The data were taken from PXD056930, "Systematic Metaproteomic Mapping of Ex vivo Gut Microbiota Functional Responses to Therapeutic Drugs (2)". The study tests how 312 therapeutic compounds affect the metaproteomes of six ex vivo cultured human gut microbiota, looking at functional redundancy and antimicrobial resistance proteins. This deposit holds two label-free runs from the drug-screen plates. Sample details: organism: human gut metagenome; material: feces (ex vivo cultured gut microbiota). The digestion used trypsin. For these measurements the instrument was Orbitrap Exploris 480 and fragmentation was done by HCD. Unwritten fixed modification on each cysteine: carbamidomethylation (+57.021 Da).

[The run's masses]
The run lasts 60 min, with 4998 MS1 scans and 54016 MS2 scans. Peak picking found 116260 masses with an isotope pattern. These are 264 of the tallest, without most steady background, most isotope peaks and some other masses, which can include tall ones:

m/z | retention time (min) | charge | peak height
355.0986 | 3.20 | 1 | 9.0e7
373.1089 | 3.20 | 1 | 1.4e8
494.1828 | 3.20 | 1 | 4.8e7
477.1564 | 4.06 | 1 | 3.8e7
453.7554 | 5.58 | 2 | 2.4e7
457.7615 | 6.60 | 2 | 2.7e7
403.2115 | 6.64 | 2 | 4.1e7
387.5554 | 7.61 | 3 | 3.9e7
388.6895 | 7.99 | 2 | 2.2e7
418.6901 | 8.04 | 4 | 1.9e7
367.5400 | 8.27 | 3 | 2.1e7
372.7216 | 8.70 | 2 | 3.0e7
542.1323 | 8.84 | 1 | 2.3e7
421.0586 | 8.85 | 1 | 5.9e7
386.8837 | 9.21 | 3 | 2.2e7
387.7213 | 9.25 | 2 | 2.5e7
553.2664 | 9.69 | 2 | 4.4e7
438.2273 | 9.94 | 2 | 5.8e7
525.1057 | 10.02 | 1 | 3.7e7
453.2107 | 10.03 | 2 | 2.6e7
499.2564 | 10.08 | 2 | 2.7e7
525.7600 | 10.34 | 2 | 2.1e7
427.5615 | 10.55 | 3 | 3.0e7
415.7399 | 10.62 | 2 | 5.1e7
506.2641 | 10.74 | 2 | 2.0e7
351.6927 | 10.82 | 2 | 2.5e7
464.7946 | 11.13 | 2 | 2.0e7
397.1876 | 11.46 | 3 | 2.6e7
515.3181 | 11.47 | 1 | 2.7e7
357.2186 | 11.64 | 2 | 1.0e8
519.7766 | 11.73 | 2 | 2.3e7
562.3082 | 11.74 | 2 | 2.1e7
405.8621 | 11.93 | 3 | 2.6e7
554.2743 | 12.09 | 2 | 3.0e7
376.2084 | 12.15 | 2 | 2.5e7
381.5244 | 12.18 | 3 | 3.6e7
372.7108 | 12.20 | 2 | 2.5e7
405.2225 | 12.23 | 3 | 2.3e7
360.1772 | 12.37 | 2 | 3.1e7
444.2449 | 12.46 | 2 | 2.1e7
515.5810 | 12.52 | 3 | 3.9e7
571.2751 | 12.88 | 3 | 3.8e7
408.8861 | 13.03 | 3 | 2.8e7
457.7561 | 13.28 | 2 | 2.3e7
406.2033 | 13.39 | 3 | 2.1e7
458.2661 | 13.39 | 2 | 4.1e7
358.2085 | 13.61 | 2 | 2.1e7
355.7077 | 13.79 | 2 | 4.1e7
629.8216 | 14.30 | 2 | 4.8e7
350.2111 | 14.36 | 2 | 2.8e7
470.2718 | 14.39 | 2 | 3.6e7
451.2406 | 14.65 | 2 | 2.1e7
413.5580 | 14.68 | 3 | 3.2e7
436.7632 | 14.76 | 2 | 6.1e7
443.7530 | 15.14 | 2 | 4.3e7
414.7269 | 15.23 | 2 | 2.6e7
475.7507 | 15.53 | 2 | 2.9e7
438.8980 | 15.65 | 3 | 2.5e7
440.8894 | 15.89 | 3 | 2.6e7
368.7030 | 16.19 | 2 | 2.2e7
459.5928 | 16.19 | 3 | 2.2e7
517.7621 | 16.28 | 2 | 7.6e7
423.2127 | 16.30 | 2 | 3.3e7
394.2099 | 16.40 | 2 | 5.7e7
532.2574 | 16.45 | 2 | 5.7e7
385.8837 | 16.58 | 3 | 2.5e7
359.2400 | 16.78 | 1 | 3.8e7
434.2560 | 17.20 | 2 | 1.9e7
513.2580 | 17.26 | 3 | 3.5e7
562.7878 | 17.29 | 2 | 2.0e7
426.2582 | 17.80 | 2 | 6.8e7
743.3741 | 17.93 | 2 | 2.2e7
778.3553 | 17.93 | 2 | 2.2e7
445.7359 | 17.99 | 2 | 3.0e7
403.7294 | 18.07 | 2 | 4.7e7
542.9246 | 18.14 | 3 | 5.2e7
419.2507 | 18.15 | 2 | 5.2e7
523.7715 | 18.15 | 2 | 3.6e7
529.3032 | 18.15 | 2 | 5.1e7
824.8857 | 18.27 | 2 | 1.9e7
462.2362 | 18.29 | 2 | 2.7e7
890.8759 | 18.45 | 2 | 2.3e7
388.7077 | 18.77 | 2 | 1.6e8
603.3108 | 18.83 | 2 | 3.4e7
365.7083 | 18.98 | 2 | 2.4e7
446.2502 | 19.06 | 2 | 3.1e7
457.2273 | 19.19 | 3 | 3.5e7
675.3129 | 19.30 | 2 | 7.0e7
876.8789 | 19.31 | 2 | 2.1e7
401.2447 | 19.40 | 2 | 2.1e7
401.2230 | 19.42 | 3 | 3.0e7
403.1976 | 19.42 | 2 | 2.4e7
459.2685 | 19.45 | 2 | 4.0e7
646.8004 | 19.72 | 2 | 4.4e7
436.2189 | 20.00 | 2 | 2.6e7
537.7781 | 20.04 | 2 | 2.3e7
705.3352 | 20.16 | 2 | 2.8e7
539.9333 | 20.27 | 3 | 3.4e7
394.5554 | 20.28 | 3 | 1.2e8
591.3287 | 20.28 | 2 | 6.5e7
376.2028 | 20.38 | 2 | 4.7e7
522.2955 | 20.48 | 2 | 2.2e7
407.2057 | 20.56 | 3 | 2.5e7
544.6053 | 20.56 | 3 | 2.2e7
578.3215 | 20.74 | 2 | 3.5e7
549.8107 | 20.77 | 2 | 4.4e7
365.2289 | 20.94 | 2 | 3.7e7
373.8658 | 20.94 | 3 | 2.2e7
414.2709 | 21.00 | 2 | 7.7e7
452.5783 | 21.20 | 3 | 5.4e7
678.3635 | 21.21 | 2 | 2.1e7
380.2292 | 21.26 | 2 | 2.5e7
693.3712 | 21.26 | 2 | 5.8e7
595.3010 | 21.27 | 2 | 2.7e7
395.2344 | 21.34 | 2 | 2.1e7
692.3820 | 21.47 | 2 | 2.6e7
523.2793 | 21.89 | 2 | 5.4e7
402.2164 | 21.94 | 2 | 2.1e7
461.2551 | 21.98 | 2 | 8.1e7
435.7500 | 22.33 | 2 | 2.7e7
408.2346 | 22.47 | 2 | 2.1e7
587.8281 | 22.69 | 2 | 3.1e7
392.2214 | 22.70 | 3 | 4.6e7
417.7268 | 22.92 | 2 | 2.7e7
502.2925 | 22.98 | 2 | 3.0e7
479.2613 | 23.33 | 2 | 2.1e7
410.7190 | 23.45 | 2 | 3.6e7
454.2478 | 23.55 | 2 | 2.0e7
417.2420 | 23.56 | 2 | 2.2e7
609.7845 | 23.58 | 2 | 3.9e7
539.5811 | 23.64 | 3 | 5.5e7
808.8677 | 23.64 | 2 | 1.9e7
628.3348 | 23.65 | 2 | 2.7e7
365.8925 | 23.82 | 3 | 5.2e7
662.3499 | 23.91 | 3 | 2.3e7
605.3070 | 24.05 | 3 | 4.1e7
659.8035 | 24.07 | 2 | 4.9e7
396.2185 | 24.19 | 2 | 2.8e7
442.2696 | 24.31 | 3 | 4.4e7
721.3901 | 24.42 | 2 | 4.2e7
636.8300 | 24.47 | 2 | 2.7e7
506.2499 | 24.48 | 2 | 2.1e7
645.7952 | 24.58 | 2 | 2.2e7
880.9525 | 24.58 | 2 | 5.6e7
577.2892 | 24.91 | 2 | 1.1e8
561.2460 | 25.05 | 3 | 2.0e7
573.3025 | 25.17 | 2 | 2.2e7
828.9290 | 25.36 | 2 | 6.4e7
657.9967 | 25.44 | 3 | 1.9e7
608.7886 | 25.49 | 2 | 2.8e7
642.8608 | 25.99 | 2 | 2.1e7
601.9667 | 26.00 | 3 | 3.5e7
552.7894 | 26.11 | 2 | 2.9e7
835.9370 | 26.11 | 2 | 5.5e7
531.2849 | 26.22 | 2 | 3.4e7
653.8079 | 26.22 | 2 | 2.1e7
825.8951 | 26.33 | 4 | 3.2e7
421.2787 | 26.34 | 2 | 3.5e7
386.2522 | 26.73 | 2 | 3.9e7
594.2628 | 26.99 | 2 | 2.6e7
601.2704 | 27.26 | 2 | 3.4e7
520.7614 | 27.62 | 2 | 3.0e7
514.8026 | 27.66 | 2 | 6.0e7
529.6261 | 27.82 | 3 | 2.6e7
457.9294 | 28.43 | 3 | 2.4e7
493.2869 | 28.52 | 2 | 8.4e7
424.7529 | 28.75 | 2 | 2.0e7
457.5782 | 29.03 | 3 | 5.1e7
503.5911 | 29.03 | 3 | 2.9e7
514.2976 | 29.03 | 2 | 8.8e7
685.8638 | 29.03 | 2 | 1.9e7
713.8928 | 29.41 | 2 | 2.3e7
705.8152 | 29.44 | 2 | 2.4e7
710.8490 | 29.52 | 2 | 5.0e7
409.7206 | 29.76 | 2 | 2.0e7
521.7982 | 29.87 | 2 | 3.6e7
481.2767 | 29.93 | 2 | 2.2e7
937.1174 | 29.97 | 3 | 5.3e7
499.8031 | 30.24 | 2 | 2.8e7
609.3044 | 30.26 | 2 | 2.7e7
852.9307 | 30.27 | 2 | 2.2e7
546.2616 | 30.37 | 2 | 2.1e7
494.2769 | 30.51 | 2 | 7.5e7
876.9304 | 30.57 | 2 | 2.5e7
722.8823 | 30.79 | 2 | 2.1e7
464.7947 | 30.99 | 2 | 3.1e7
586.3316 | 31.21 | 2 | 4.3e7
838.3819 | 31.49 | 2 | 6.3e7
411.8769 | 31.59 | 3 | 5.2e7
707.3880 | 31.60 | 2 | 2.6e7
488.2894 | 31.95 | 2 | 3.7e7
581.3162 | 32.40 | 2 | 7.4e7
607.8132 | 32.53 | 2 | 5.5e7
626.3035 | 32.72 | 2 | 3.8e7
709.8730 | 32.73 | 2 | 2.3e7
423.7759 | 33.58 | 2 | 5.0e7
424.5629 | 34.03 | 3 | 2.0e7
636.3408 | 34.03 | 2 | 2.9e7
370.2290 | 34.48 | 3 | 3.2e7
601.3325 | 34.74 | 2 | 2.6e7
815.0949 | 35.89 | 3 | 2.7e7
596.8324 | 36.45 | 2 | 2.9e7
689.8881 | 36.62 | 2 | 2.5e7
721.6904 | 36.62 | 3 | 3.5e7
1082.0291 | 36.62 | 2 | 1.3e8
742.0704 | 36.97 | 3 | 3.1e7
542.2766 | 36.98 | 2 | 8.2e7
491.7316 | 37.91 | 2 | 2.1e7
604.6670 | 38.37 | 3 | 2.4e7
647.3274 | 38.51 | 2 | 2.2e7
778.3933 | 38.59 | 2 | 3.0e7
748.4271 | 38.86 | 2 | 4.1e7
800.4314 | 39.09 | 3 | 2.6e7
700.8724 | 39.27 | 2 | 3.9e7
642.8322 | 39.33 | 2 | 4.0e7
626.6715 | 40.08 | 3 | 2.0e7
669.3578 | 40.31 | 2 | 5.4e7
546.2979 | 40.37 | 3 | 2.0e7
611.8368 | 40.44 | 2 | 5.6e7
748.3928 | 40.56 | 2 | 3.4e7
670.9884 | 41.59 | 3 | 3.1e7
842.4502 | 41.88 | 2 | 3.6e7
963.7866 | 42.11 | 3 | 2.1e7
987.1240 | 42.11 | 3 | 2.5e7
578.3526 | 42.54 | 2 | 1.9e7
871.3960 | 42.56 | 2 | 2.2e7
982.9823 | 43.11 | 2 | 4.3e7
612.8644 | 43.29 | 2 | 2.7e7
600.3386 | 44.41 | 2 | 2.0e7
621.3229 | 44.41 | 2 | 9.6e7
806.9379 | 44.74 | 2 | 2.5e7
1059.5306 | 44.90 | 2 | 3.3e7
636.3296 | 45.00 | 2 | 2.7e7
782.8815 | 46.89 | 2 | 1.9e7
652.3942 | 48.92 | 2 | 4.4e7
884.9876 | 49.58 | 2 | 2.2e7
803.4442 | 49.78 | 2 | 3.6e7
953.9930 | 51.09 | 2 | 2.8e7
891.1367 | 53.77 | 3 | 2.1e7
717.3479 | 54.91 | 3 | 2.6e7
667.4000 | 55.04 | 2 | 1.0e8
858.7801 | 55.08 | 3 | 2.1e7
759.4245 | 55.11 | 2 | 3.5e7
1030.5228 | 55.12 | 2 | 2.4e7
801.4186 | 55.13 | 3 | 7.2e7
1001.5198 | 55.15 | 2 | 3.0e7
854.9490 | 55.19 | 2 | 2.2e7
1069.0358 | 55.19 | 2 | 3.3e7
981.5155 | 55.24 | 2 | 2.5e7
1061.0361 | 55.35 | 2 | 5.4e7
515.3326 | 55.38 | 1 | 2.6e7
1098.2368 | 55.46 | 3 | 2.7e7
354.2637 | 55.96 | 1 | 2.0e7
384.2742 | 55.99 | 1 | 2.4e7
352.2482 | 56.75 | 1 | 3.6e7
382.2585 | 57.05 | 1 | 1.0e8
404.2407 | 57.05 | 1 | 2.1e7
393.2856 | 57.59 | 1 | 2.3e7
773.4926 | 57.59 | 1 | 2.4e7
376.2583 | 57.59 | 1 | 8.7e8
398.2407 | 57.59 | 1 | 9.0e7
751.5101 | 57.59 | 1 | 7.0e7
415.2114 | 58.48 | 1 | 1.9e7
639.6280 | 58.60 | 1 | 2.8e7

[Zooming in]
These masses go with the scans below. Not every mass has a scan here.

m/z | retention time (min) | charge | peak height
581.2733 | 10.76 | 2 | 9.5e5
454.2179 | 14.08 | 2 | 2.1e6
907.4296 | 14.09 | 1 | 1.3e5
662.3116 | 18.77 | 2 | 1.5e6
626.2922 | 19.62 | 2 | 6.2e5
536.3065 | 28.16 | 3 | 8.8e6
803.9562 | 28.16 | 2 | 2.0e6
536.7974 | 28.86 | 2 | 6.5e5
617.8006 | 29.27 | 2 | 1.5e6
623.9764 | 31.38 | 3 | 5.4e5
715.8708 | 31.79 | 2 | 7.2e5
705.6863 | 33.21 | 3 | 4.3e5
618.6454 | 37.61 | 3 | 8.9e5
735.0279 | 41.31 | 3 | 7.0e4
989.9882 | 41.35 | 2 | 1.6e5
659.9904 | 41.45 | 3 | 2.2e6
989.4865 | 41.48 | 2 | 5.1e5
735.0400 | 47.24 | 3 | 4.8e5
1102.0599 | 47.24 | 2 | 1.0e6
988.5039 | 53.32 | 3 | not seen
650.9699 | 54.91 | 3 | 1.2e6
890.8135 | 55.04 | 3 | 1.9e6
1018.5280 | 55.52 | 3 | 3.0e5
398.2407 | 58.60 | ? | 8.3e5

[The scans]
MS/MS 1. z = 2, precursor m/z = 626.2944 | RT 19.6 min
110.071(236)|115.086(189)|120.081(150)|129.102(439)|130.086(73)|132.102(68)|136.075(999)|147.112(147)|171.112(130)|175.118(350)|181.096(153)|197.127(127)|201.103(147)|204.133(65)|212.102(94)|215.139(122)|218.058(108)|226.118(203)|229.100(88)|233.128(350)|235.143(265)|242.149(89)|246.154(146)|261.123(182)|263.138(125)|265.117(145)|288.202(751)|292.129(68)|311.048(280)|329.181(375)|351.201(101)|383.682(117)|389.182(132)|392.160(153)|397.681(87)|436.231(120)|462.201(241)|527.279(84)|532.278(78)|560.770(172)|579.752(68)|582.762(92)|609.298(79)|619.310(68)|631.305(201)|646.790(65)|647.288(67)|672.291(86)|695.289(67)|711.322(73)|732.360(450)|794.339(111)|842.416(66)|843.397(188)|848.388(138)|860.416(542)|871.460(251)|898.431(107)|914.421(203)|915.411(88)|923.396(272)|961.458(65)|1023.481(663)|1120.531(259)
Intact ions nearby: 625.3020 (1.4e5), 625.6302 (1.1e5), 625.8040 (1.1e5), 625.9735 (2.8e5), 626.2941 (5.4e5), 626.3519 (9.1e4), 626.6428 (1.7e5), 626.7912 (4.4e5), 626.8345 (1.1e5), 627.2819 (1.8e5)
Peptide call: MPYQTNNDLR, high
Labelled peaks: 136.075 [immonium Y]; 175.118 [y1]; 201.103 [a2]; 229.100 [b2]; 233.128 [int PY-CO]; 261.123 [int PY]; 288.202 [y2]; 292.129 [int YQ]; 389.182 [int PYQ]; 392.160 [b3]; 560.770 [y9²⁺]; 732.360 [y6]; 843.397 [y7-NH3]; 860.416 [y7]; 1023.481 [y8]; 1120.531 [y9]

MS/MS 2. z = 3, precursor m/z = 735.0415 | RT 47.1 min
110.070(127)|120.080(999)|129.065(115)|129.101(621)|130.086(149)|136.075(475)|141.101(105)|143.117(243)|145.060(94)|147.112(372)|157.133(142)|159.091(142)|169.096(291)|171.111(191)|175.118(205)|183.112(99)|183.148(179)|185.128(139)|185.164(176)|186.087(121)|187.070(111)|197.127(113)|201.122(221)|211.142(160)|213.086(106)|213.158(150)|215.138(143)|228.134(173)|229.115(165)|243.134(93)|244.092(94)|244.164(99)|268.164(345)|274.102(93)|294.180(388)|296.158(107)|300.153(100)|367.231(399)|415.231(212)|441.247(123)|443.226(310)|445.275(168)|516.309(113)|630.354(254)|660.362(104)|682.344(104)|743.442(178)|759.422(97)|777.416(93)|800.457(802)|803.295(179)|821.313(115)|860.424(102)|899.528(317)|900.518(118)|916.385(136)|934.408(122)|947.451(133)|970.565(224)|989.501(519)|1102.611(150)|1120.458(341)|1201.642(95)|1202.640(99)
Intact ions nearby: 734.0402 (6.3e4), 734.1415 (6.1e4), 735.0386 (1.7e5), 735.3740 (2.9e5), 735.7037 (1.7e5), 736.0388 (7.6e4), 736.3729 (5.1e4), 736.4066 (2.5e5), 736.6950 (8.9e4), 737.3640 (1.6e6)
Peptide call: SGETEDTTLADIAVAVNAGQIK, high
Labelled peaks: 129.101 [y1-H2O]; 130.086 [y1-NH3]; 145.060 [b2]; 147.112 [y1]; 274.102 [b3]; 300.153 [int LAD]; 445.275 [y4]; 516.309 [y5]; 630.354 [y6]; 800.457 [y8]; 803.295 [b8-H2O]; 821.313 [b8]; 899.528 [y9]; 916.385 [b9-H2O]; 970.565 [y10]; 1120.458 [b11]

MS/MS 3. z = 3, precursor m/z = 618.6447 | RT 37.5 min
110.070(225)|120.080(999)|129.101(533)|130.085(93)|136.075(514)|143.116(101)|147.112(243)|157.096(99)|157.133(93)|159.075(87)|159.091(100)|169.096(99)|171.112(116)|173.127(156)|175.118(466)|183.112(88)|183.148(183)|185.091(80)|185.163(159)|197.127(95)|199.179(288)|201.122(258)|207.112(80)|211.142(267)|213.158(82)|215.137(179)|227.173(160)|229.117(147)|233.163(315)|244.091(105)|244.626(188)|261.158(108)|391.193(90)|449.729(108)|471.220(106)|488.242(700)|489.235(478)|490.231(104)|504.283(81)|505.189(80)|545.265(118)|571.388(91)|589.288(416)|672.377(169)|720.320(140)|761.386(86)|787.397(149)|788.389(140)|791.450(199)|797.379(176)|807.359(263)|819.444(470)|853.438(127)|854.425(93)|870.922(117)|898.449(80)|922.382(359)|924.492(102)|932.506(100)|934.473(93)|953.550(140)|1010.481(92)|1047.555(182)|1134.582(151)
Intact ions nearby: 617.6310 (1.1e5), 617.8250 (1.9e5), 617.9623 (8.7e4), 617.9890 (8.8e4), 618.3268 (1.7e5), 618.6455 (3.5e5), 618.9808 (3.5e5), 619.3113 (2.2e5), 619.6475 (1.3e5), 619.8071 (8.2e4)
Peptide call: LFSRPAFIDSMTPSER, high
Labelled peaks: 120.080 [immonium F]; 157.096 [int PS-CO]; 169.096 [int PA]; 175.118 [y1]; 185.091 [int PS]; 201.122 [int ID-CO]; 229.117 [int ID]; 233.163 [a2]; 244.626 [y4²⁺]; 261.158 [b2]; 391.193 [y3]; 471.220 [y4-NH3]; 488.242 [y4]; 504.283 [b4]; 589.288 [y5]; 672.377 [b6]; 720.320 [y6]; 791.450 [a7]; 797.379 [y14²⁺]; 807.359 [y7]; 819.444 [b7]; 870.922 [y15²⁺]; 922.382 [y8]; 1047.555 [b9]; 1134.582 [b10]

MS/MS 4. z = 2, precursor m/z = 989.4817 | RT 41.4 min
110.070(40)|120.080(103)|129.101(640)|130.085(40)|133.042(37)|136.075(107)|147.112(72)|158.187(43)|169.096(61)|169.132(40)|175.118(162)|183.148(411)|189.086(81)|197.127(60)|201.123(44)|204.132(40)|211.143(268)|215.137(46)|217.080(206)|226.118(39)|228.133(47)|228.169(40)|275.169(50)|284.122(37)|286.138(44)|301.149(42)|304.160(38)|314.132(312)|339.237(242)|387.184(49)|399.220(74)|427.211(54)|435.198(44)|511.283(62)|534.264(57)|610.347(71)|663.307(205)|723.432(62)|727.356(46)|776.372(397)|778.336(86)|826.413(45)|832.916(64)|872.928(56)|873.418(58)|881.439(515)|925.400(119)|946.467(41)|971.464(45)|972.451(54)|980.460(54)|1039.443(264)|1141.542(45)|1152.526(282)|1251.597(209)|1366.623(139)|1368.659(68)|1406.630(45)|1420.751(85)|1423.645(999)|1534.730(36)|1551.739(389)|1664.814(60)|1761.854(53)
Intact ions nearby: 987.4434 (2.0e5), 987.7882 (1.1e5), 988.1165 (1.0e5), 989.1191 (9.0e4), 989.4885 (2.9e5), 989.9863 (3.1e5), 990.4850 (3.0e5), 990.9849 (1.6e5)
Peptide call: SEPIKGDVLNFDEVMER, high
Labelled peaks: 120.080 [immonium F]; 175.118 [y1]; 183.148 [int PI-CO]; 189.086 [a2]; 211.143 [int PI]; 217.080 [b2]; 228.133 [int LN]; 286.138 [a3]; 301.149 [int KGD]; 304.160 [y2]; 314.132 [b3]; 339.237 [int PIK]; 399.220 [a4]; 427.211 [b4]; 435.198 [y3]; 511.283 [int PIKGD]; 534.264 [y4]; 610.347 [int PIKGDV]; 663.307 [y5]; 727.356 [b7]; 776.372 [y13²⁺]; 778.336 [y6]; 826.413 [b8]; 832.916 [y14²⁺]; 872.928 [y15-NH3²⁺]; 881.439 [y15²⁺]; 925.400 [y7]; 980.460 [precursor-H2O²⁺]; 1039.443 [y8]; 1152.526 [y9]; 1251.597 [y10]; 1366.623 [y11]; 1406.630 [y12-NH3]; 1423.645 [y12]; 1534.730 [y13-NH3]; 1551.739 [y13]; 1664.814 [y14]; 1761.854 [y15]

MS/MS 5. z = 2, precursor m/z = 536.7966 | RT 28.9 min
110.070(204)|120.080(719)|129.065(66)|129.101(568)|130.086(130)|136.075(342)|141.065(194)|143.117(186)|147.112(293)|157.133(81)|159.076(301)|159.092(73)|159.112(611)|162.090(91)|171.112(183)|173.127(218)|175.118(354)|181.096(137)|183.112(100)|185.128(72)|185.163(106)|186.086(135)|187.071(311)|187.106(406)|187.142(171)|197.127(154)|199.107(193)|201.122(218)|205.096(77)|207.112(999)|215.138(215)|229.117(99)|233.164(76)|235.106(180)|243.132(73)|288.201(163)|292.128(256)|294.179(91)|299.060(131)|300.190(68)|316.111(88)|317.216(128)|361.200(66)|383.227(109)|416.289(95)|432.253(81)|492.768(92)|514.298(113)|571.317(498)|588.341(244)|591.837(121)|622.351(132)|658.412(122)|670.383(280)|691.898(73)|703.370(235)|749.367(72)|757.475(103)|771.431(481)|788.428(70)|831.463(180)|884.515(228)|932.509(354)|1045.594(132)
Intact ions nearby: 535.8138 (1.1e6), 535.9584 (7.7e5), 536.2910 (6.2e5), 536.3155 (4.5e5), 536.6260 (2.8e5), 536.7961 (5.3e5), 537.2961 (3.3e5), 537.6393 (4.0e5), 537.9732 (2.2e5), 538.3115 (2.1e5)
Peptide call: GEEVEIVGIK, fairly high
Labelled peaks: 129.101 [y1-H2O]; 130.086 [y1-NH3]; 147.112 [y1]; 159.076 [a2]; 187.071 [b2]; 300.190 [y3-NH3]; 316.111 [b3]; 317.216 [y3]; 416.289 [y4]; 658.412 [y6]; 757.475 [y7]

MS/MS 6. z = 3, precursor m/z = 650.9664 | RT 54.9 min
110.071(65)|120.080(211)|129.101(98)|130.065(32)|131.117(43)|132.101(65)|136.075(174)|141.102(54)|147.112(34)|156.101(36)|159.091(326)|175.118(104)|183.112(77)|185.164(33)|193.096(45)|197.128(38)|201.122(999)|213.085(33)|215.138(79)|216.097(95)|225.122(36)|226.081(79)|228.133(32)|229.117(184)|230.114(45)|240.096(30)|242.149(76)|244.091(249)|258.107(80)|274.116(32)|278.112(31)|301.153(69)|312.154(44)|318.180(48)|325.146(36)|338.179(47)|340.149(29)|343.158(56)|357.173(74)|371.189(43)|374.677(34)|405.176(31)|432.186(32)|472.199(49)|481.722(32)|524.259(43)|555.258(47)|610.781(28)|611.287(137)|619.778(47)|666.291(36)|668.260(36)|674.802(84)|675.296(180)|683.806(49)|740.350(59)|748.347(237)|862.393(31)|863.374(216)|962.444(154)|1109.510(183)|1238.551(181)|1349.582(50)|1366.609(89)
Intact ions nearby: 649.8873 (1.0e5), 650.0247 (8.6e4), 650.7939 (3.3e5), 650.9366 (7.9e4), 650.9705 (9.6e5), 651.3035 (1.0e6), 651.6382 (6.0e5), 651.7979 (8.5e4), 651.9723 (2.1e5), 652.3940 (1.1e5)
Peptide call: DLNEIQEFVDHSWYR, fairly high
Labelled peaks: 110.071 [immonium H]; 120.080 [immonium F]; 136.075 [immonium Y]; 159.091 [immonium W]; 175.118 [y1]; 201.122 [a2]; 216.097 [int NE-CO]; 226.081 [int NE-H2O]; 228.133 [int LN]; 229.117 [b2]; 240.096 [int QE-H2O]; 242.149 [int IQ]; 244.091 [int NE]; 258.107 [int QE]; 274.116 [int SW]; 325.146 [b3-H2O]; 338.179 [y2]; 343.158 [b3]; 357.173 [int LNE]; 371.189 [int EIQ]; 374.677 [y5²⁺]; 405.176 [int QEF]; 432.186 [y6²⁺]; 472.199 [b4]; 481.722 [y7²⁺]; 524.259 [y3]; 555.258 [y8²⁺]; 611.287 [y4]; 619.778 [y9²⁺]; 674.802 [y10-H2O²⁺]; 675.296 [y10-NH3²⁺]; 683.806 [y10²⁺]; 740.350 [y11²⁺]; 748.347 [y5]; 863.374 [y6]; 962.444 [y7]; 1109.510 [y8]; 1238.551 [y9]; 1349.582 [y10-NH3]; 1366.609 [y10]

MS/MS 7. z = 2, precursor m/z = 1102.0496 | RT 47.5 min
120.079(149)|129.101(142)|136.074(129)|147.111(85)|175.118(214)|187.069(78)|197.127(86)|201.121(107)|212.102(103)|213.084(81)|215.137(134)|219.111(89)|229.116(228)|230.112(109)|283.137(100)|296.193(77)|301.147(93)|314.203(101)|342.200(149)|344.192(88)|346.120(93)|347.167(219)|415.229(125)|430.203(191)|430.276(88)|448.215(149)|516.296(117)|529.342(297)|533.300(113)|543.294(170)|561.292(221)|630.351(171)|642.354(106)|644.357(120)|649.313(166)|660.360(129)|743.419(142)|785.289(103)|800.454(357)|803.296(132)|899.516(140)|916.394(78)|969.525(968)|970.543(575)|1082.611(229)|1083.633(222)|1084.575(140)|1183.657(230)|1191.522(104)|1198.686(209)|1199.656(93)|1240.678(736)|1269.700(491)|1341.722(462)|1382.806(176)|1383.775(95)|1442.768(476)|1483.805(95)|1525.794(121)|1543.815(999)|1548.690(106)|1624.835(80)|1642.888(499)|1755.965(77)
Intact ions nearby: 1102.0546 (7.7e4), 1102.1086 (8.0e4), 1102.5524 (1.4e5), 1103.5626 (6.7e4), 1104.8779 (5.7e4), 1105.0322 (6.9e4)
Same neutral mass as scan 2, at another charge and at about the same time. Recurring here: that scan's y1, y6, y8, y9 and y10.
Peptide call: SGETEDTTLADIAVAVNAGQIK, fairly high
Labelled peaks: 129.101 [y1-H2O]; 147.111 [y1]; 630.351 [y6]; 800.454 [y8]; 803.296 [b8-H2O]; 899.516 [y9]; 916.394 [b9-H2O]; 970.543 [y10]; 1083.633 [y11]; 1198.686 [y12]; 1269.700 [y13]; 1382.806 [y14]; 1483.805 [y15]

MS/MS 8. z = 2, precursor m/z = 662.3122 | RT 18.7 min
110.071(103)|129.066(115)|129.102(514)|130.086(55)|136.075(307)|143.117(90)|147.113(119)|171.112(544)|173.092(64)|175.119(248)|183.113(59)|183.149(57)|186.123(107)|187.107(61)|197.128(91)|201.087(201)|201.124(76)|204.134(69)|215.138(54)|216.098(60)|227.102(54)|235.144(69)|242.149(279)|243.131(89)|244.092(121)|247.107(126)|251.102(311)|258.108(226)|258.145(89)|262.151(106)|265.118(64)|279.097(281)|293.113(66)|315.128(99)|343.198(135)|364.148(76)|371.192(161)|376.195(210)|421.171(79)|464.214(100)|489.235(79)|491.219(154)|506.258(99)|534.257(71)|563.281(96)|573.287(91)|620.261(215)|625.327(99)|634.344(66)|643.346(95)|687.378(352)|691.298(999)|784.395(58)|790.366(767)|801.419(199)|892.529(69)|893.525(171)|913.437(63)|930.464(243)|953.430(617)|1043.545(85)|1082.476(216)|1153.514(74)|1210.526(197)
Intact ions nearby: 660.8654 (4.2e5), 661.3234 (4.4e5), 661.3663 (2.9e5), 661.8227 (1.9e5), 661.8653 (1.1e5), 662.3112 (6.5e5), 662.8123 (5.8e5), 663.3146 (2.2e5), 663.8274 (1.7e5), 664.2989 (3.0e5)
Peptide call: LGAEYVAEDNSR, high
Labelled peaks: 129.066 [int GA]; 136.075 [immonium Y]; 143.117 [a2]; 171.112 [b2]; 173.092 [int AE-CO]; 175.119 [y1]; 201.087 [int AE]; 242.149 [b3]; 258.108 [int GAE]; 262.151 [y2]; 265.118 [int EY-CO]; 293.113 [int EY]; 343.198 [a4]; 364.148 [int AEY]; 371.192 [b4]; 376.195 [y3]; 421.171 [int GAEY]; 491.219 [y4]; 506.258 [a5]; 534.257 [b5]; 620.261 [y5]; 691.298 [y6]; 790.366 [y7]; 953.430 [y8]; 1082.476 [y9]; 1153.514 [y10]; 1210.526 [y11]

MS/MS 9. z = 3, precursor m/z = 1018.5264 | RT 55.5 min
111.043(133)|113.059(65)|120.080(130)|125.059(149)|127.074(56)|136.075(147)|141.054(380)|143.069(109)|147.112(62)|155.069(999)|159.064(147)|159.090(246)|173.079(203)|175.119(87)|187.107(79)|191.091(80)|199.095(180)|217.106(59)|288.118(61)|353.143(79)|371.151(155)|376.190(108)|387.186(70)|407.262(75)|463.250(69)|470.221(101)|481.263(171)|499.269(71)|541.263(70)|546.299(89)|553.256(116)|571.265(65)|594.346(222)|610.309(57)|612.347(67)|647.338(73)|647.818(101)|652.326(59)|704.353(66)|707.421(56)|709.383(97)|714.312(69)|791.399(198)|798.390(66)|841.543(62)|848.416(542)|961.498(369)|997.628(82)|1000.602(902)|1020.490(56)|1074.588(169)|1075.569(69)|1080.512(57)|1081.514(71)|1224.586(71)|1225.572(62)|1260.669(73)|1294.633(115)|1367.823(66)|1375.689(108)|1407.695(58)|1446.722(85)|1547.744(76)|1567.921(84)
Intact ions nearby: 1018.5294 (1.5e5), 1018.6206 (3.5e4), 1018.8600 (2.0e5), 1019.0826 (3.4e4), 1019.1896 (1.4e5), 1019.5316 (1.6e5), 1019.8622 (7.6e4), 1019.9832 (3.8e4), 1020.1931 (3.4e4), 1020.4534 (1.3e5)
Peptide call: VDLPANVADADAAALVTADWILGGSTGLSNR, high
Labelled peaks: 159.090 [immonium W]; 175.119 [y1]; 187.107 [a2]; 288.118 [int TAD]; 376.190 [y3]; 387.186 [int VTAD]; 481.263 [y10²⁺]; 546.299 [y5]; 610.309 [b6]; 647.338 [y6]; 709.383 [b7]; 791.399 [y8]; 848.416 [y9]; 961.498 [y10]; 1074.588 [y11]; 1081.514 [b11]; 1260.669 [y12]; 1294.633 [b14]; 1375.689 [y13]; 1407.695 [b15]; 1446.722 [y14]; 1547.744 [y15]

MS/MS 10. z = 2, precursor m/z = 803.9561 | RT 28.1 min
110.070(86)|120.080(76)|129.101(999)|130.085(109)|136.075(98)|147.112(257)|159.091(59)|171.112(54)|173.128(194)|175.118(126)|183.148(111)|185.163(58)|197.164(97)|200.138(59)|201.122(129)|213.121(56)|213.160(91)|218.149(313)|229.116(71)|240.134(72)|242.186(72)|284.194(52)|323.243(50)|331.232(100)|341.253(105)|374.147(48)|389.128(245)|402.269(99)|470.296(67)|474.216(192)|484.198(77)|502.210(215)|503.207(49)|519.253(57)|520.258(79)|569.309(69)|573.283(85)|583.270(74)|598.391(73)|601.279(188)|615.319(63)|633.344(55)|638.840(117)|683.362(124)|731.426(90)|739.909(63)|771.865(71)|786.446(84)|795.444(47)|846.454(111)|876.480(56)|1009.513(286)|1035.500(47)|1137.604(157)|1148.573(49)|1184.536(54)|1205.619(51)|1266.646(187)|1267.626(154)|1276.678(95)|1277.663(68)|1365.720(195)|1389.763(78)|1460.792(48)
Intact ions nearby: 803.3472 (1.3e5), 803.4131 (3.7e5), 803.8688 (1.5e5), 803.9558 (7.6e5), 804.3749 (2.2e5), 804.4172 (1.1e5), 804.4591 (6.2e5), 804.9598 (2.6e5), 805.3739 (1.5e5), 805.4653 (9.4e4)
Peptide call: KIVEKYDSLEALAK, high
Labelled peaks: 129.101 [y1-H2O]; 130.085 [y1-NH3]; 136.075 [immonium Y]; 147.112 [y1]; 185.163 [int IV-CO]; 200.138 [y2-H2O]; 201.122 [y2-NH3]; 213.160 [int IV]; 218.149 [y2]; 229.116 [int VE]; 242.186 [b2]; 323.243 [b3-H2O]; 331.232 [y3]; 341.253 [b3]; 402.269 [y4]; 470.296 [b4]; 569.309 [y10²⁺]; 598.391 [b5]; 638.840 [b11²⁺]; 683.362 [y12²⁺]; 731.426 [y7]; 739.909 [y13²⁺]; 795.444 [precursor-NH3²⁺]; 846.454 [y8]; 876.480 [b7]; 1009.513 [y9]; 1137.604 [y10]; 1266.646 [y11]; 1276.678 [b11]; 1365.720 [y12]; 1389.763 [b12]; 1460.792 [b13]

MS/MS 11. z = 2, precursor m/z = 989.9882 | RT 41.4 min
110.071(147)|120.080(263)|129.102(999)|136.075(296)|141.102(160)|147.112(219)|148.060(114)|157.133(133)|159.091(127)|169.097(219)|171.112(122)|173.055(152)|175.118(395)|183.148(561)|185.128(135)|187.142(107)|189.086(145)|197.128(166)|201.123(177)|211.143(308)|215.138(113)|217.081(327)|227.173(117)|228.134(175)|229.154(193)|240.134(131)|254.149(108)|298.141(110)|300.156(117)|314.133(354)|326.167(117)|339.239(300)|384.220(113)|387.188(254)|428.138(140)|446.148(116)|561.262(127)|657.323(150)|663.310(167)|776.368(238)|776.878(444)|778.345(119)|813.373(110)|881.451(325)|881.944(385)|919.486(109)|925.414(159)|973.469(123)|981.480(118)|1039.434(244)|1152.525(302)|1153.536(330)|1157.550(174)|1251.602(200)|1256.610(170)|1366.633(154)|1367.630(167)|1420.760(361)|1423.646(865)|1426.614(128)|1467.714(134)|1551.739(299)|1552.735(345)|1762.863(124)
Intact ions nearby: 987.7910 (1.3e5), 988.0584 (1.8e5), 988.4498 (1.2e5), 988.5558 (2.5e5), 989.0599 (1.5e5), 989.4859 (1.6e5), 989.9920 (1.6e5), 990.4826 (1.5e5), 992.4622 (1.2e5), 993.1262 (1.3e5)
Peptide call: SEPIKGDVLNFDEVMER selected as M+1, high
Labelled peaks: 120.080 [immonium F]; 175.118 [y1]; 189.086 [a2]; 217.081 [b2]; 314.133 [b3]; 339.239 [int PIK]; 663.310 [y5]; 776.368 [y13²⁺]; 778.345 [y6]; 881.451 [y15²⁺]; 925.414 [y7]; 1039.434 [y8]; 1152.525 [y9]; 1153.536 [y9 M+1]; 1251.602 [y10]; 1366.633 [y11]; 1367.630 [y11 M+1]; 1423.646 [y12]; 1551.739 [y13]; 1552.735 [y13 M+1]

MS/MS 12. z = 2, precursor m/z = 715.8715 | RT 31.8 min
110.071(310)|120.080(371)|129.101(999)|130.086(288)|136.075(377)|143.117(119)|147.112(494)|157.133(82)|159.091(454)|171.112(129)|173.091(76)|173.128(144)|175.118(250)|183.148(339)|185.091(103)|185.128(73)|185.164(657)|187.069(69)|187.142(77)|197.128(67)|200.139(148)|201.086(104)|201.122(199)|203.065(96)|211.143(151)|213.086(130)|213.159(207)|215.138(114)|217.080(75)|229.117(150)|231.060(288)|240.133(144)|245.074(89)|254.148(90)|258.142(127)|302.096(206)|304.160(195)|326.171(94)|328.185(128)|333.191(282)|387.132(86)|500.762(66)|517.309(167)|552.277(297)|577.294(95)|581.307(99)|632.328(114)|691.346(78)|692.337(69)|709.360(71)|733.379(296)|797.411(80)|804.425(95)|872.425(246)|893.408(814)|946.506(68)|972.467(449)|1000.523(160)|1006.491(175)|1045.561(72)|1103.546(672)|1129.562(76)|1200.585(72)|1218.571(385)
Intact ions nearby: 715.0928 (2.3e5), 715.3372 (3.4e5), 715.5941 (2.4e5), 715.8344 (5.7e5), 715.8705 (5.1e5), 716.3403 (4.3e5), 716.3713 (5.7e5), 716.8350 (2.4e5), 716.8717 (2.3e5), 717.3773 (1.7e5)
Peptide call: no reliable match
Some peaks fit a peptide that may have been co-isolated: DDAEKYQTFWK, 2+, precursor 715.83. Ions: 147.112 [y1]; 231.060 [b2]; 302.096 [b3]; 333.191 [y2]; 581.307 [y4]; 872.425 [y6]; 1000.523 [y7]; 1129.562 [y8]

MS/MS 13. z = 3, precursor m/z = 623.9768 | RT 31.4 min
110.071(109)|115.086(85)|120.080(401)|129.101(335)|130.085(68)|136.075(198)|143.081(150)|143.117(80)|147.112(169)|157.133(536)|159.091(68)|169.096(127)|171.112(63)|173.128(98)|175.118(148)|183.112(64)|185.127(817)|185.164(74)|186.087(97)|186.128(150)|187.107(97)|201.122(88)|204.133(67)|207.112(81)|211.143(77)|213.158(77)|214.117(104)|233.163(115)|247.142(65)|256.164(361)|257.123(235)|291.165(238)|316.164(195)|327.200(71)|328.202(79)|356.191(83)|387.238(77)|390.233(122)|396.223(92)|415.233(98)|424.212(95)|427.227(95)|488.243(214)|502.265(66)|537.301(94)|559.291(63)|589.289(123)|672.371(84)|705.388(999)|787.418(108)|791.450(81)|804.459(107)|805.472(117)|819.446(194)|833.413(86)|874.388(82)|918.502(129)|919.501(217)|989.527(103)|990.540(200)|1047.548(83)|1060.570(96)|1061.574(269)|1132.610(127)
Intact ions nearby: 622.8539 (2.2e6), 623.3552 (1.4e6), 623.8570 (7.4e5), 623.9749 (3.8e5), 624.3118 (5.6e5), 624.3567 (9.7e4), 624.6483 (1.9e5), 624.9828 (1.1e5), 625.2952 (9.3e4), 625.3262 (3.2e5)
Compared with scan 3, the neutral mass is about 16.00 Da heavier. Recurring here: scan 3's b6, b7, b9, y1, y4 and y5.
Peptide call: LFSRPAFIDSM(ox)TPSER, fairly high
Labelled peaks: 120.080 [immonium F]; 175.118 [y1]; 233.163 [a2]; 488.243 [y4]; 589.289 [y5]; 672.371 [b6]; 791.450 [a7]; 819.446 [b7]; 874.388 [y8-CH4SO]; 1047.548 [b9]
Probable co-eluting peptide: IAAANVPAFVSGK, 2+, precursor 622.85. Ions: 147.112 [y1]; 185.127 [b2]; 204.133 [y2]; 256.164 [b3]; 291.165 [y3]; 327.200 [b4]; 390.233 [y4]; 537.301 [y5]; 705.388 [y7]; 804.459 [y8]; 918.502 [y9]; 989.527 [y10]; 1060.570 [y11]

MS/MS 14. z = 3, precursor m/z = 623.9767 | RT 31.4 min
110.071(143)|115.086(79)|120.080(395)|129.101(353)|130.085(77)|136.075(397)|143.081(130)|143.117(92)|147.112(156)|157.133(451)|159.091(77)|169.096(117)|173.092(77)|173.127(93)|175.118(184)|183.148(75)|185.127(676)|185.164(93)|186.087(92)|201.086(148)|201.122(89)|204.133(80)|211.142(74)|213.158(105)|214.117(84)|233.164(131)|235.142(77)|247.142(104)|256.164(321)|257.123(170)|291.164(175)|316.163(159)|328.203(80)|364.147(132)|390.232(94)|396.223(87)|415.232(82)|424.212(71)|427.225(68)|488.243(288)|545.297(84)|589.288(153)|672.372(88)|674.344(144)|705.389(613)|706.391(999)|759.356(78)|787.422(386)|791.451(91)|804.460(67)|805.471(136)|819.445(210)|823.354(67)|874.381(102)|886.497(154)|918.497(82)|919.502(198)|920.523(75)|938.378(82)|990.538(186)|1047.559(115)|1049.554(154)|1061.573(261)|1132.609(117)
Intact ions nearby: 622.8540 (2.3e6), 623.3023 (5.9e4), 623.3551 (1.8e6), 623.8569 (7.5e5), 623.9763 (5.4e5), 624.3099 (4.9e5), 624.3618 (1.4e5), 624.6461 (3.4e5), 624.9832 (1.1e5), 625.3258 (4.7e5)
Same precursor as scan 13 and at about the same time. Shared peaks include scan 13's b6, b7, b9, y1, y4 and y5.
Peptide call: LFSRPAFIDSM(ox)TPSER, fairly high
Labelled peaks: 120.080 [immonium F]; 175.118 [y1]; 233.164 [a2]; 488.243 [y4]; 589.288 [y5]; 672.372 [b6]; 759.356 [y7-CH4SO]; 791.451 [a7]; 819.445 [b7]; 823.354 [y7]; 874.381 [y8-CH4SO]; 938.378 [y8]; 1047.559 [b9]
Probable co-eluting peptide: IAAANVPAFVSGK, 2+, precursor 622.85. Ions: 147.112 [y1]; 185.127 [b2]; 204.133 [y2]; 256.164 [b3]; 291.164 [y3]; 390.232 [y4]; 705.389 [y7]; 804.460 [y8]; 918.497 [y9]

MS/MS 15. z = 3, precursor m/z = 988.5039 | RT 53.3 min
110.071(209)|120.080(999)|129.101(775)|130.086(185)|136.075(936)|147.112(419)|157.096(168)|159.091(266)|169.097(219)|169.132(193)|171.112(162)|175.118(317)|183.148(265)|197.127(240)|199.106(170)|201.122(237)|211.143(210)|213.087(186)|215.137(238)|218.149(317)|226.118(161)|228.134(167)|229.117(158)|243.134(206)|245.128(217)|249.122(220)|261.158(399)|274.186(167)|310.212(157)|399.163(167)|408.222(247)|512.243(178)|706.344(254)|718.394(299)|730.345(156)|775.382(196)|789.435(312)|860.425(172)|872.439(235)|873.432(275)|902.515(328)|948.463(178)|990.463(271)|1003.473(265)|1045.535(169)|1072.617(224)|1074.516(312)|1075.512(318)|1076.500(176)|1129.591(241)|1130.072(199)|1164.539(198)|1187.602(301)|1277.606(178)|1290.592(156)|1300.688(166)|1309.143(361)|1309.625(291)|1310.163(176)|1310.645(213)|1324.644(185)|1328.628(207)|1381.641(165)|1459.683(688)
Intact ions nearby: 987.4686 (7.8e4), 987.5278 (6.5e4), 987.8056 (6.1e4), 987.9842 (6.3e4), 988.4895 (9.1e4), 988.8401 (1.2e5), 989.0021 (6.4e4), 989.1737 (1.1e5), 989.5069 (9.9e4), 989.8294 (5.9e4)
Peptide call: AAFTPFAPGANPSYGAEQNGLLASLNSVAK, low
Labelled peaks: 120.080 [immonium F]; 129.101 [y1-H2O]; 130.086 [y1-NH3]; 136.075 [immonium Y]; 147.112 [y1]; 201.122 [y2-NH3]; 218.149 [y2]; 226.118 [int APG]; 706.344 [b7]; 718.394 [y7]; 789.435 [y8]; 860.425 [b9]; 902.515 [y9]; 1072.617 [y11]; 1129.591 [y23²⁺]

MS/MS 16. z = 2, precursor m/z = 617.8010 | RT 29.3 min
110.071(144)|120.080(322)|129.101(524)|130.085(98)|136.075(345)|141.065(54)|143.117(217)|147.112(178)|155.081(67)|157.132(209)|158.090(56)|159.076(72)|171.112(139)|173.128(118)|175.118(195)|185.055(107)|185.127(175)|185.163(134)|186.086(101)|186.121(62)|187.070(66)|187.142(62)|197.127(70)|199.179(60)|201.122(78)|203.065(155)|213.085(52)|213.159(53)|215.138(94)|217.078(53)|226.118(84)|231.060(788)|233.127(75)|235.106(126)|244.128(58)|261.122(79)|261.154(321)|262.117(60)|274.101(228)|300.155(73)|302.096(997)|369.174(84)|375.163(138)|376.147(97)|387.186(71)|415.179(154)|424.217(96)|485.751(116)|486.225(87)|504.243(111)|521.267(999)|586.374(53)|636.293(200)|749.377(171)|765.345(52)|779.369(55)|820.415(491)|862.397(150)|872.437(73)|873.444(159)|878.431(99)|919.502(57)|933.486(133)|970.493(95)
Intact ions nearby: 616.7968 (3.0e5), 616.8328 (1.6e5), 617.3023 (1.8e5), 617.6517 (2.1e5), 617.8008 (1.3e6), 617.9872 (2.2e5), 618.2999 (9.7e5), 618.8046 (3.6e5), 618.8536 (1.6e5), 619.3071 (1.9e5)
Peptide call: DDALAIDPYNK, high
Labelled peaks: 129.101 [y1-H2O]; 130.085 [y1-NH3]; 136.075 [immonium Y]; 147.112 [y1]; 157.132 [int AL-CO]; 159.076 [int DA-CO]; 185.127 [int AL]; 187.070 [int DA]; 203.065 [a2]; 213.085 [int DP]; 231.060 [b2]; 233.127 [int PY-CO]; 244.128 [y2-NH3]; 261.122 [int PY]; 261.154 [y2]; 274.101 [a3]; 300.155 [int DAL]; 302.096 [b3]; 375.163 [int PYN]; 376.147 [int DPY]; 387.186 [a4]; 415.179 [b4]; 424.217 [y3]; 504.243 [y4-NH3]; 521.267 [y4]; 636.293 [y5]; 749.377 [y6]; 820.415 [y7]

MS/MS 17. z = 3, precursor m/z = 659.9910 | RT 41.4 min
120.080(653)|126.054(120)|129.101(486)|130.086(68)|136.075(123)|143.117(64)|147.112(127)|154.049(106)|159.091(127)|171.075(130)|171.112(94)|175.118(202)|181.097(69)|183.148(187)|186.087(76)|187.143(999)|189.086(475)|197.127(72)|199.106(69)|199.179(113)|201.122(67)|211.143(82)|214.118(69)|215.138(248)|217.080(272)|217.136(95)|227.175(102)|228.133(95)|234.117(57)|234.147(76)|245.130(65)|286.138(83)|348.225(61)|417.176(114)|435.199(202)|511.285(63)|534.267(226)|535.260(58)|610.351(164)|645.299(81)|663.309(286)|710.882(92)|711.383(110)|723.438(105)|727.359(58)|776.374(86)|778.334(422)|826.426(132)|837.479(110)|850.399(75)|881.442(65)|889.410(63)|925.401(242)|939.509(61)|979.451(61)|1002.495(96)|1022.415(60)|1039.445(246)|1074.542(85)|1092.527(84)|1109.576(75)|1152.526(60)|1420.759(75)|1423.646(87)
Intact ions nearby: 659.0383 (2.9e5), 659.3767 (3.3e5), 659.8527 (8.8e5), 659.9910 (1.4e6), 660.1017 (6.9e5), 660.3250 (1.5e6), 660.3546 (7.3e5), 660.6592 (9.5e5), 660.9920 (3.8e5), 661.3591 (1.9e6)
The same neutral mass as scan 4, in a different charge state and at about the same time. Shared peaks include that scan's y5, y6, y7, y8, y9, y12, y13²⁺ and y15²⁺.
Peptide call: SEPIKGDVLNFDEVMER, high
Labelled peaks: 120.080 [immonium F]; 175.118 [y1]; 183.148 [int PI-CO]; 189.086 [a2]; 211.143 [int PI]; 217.080 [b2]; 228.133 [int LN]; 286.138 [a3]; 435.199 [y3]; 511.285 [int PIKGD]; 534.267 [y4]; 610.351 [int PIKGDV]; 645.299 [y5-H2O]; 663.309 [y5]; 727.359 [b7]; 776.374 [y13²⁺]; 778.334 [y6]; 826.426 [b8]; 881.442 [y15²⁺]; 925.401 [y7]; 939.509 [b9]; 1022.415 [y8-NH3]; 1039.445 [y8]; 1152.526 [y9]; 1423.646 [y12]

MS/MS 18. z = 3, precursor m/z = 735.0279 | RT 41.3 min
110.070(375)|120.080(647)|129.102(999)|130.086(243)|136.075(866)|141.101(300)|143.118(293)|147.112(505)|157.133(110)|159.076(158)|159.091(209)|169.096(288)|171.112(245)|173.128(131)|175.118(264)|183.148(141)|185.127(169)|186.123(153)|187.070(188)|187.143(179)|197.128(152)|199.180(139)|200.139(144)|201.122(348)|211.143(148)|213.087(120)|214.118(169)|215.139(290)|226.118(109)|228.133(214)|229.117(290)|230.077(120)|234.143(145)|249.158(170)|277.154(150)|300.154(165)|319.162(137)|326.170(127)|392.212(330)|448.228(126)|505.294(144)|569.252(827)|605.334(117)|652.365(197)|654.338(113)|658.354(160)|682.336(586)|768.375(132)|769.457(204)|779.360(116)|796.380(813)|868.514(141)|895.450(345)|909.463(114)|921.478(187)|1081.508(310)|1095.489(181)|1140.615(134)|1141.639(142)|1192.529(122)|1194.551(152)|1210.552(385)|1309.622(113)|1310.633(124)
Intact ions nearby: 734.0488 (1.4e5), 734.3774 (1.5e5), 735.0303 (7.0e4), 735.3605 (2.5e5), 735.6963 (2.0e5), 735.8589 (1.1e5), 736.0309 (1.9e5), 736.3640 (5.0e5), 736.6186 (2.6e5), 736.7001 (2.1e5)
Peptide call: LEN(-nh3)AAGKEAAAARTSETSGNSGK, very low
Labelled peaks: 129.102 [y1-H2O]; 130.086 [y1-NH3]; 147.112 [y1]; 186.123 [y2-H2O]; 215.139 [a2]; 768.375 [b16-H2O²⁺]; 779.360 [y8]; 796.380 [b8]; 1194.551 [y12]

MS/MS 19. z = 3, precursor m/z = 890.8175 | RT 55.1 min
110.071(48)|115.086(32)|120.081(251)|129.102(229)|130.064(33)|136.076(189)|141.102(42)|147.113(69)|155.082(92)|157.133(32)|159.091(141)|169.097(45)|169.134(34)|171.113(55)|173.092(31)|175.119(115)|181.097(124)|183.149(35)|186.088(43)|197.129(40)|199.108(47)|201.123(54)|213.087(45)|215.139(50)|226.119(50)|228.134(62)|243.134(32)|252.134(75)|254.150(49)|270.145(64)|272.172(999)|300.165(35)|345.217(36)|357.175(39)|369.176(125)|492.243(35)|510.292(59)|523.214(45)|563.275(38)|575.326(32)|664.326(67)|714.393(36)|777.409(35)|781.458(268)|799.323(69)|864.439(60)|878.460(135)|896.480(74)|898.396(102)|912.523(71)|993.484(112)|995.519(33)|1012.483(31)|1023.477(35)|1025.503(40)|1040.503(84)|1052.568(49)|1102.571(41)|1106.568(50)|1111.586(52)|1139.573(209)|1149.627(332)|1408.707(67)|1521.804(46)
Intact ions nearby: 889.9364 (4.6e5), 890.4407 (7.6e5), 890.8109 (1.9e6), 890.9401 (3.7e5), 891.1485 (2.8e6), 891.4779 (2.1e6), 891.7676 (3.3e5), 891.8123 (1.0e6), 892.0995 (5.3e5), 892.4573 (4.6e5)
Peptide call: KIPYFDFEVPTALPGVDPAILDPR, fairly high
Labelled peaks: 120.081 [immonium F]; 136.076 [immonium Y]; 141.102 [int PA-CO]; 155.082 [int PG]; 169.097 [int PA]; 169.134 [int VP-CO]; 171.113 [int PT-CO]; 173.092 [int TA]; 175.119 [y1]; 181.097 [int PT-H2O]; 197.129 [int VP]; 199.108 [int PT]; 213.087 [int DP]; 252.134 [int PTA-H2O]; 254.150 [int PGV]; 270.145 [int PTA]; 272.172 [y2]; 369.176 [int PGVD]; 510.292 [int PAILD]; 575.326 [y11²⁺]; 781.458 [y7]; 878.460 [y8-H2O]; 896.480 [y8]; 1023.477 [b8-NH3]; 1040.503 [b8]; 1052.568 [y10]; 1111.586 [a9]; 1139.573 [b9]; 1149.627 [y11]; 1408.707 [b12]; 1521.804 [b13]

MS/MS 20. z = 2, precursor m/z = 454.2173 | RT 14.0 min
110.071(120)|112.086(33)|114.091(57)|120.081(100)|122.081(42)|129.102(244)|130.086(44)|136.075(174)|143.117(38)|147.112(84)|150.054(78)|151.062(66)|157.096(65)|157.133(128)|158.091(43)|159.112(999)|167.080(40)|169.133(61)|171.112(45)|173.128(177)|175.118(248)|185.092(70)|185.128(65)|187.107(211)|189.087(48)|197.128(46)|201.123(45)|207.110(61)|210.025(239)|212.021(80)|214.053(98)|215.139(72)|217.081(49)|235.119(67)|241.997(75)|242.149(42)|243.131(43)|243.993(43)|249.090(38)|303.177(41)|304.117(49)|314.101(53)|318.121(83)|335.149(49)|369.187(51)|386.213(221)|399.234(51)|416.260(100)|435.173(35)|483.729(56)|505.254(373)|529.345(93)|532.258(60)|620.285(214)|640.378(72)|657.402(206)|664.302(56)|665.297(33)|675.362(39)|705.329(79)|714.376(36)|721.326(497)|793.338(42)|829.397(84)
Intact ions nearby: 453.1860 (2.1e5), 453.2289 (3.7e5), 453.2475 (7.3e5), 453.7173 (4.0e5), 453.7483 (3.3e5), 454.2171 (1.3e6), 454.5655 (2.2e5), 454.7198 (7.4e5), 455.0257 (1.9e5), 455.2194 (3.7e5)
Peptide call: SVTDGICR, high
Labelled peaks: 112.086 [immonium R-NH3]; 158.091 [y1-NH3]; 159.112 [a2]; 175.118 [y1]; 187.107 [b2]; 318.121 [y2-NH3]; 335.149 [y2]; 505.254 [y4]; 620.285 [y5]; 721.326 [y6]

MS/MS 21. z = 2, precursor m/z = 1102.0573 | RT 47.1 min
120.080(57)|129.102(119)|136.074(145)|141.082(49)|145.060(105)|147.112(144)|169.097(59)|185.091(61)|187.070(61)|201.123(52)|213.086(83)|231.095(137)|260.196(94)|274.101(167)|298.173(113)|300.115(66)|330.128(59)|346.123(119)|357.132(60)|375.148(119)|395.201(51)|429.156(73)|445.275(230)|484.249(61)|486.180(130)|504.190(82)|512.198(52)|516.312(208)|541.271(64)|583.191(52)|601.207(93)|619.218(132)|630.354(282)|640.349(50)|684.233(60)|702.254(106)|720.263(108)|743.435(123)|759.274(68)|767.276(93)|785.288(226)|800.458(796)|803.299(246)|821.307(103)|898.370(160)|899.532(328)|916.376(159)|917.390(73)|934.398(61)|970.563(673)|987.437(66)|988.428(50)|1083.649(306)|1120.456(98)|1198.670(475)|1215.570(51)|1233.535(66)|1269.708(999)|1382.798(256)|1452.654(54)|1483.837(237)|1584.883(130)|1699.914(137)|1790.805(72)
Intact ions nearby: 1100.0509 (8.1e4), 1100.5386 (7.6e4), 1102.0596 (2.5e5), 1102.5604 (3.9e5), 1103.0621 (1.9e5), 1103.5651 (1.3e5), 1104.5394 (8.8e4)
The same neutral mass as scan 2, at another charge and at about the same time. The peaks in common include that scan's b11, y1, y4, y5, y6, y8, y9 and y10.
Peptide call: SGETEDTTLADIAVAVNAGQIK, high
Labelled peaks: 129.102 [y1-H2O]; 145.060 [b2]; 147.112 [y1]; 187.070 [int GE]; 213.086 [int ET-H2O]; 231.095 [int ET]; 260.196 [y2]; 274.101 [b3]; 346.123 [int TED]; 375.148 [b4]; 445.275 [y4]; 486.180 [b5-H2O]; 504.190 [b5]; 516.312 [y5]; 601.207 [b6-H2O]; 619.218 [b6]; 630.354 [y6]; 702.254 [b7-H2O]; 720.263 [b7]; 800.458 [y8]; 803.299 [b8-H2O]; 821.307 [b8]; 899.532 [y9]; 916.376 [b9-H2O]; 934.398 [b9]; 970.563 [y10]; 1083.649 [y11]; 1120.456 [b11]; 1198.670 [y12]; 1233.535 [b12]; 1269.708 [y13]; 1382.798 [y14]; 1483.837 [y15]; 1584.883 [y16]; 1699.914 [y17]

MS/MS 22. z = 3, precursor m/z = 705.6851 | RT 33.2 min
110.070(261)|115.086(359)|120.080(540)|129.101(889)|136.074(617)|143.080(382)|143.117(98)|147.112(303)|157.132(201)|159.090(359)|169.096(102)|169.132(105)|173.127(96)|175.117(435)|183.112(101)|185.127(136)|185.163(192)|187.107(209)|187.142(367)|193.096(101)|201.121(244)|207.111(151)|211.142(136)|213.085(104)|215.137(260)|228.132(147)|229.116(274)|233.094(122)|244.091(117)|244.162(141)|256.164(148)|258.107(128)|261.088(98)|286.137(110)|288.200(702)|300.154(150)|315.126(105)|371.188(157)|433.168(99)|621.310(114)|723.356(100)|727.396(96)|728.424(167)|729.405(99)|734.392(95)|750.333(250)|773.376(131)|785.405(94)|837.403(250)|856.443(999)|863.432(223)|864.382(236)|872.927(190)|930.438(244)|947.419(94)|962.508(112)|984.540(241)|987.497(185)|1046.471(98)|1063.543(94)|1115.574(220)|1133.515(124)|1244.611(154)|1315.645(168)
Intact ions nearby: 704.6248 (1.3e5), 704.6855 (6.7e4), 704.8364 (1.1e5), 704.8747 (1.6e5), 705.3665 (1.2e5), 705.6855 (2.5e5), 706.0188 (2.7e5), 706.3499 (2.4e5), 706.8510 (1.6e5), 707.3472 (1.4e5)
Peptide call: AALDAGATEAEMKPIQDDIR, high
Labelled peaks: 115.086 [a2]; 143.080 [b2]; 175.117 [y1]; 244.091 [int DAG]; 256.164 [b3]; 288.200 [y2]; 300.154 [int ALD]; 315.126 [int DAGA]; 371.188 [b4]; 773.376 [y13²⁺]; 837.403 [y15²⁺]; 856.443 [y7]; 872.927 [y16²⁺]; 930.438 [y17²⁺]; 984.540 [y8]; 1115.574 [y9]; 1244.611 [y10]; 1315.645 [y11]

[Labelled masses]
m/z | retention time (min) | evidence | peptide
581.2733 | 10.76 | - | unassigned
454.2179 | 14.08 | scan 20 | SVTDGICR
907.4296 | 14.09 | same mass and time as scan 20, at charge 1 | SVTDGICR
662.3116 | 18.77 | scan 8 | LGAEYVAEDNSR
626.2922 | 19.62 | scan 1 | MPYQTNNDLR
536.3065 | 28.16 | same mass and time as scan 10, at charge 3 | KIVEKYDSLEALAK
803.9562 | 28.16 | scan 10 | KIVEKYDSLEALAK
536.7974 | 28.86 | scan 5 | GEEVEIVGIK
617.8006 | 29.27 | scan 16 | DDALAIDPYNK
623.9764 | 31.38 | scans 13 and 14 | LFSRPAFIDSM(ox)TPSER
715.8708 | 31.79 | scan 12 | unassigned
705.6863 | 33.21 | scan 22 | AALDAGATEAEMKPIQDDIR
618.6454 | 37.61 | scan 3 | LFSRPAFIDSMTPSER
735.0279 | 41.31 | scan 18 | LEN(-nh3)AAGKEAAAARTSETSGNSGK (only a guess)
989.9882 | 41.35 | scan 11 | SEPIKGDVLNFDEVMER selected as M+1
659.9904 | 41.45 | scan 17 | SEPIKGDVLNFDEVMER
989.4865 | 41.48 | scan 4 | SEPIKGDVLNFDEVMER
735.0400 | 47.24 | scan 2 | SGETEDTTLADIAVAVNAGQIK
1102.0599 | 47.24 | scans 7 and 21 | SGETEDTTLADIAVAVNAGQIK
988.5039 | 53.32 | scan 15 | AAFTPFAPGANPSYGAEQNGLLASLNSVAK (uncertain)
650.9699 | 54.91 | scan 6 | DLNEIQEFVDHSWYR
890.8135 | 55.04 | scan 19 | KIPYFDFEVPTALPGVDPAILDPR
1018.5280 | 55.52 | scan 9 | VDLPANVADADAAALVTADWILGGSTGLSNR
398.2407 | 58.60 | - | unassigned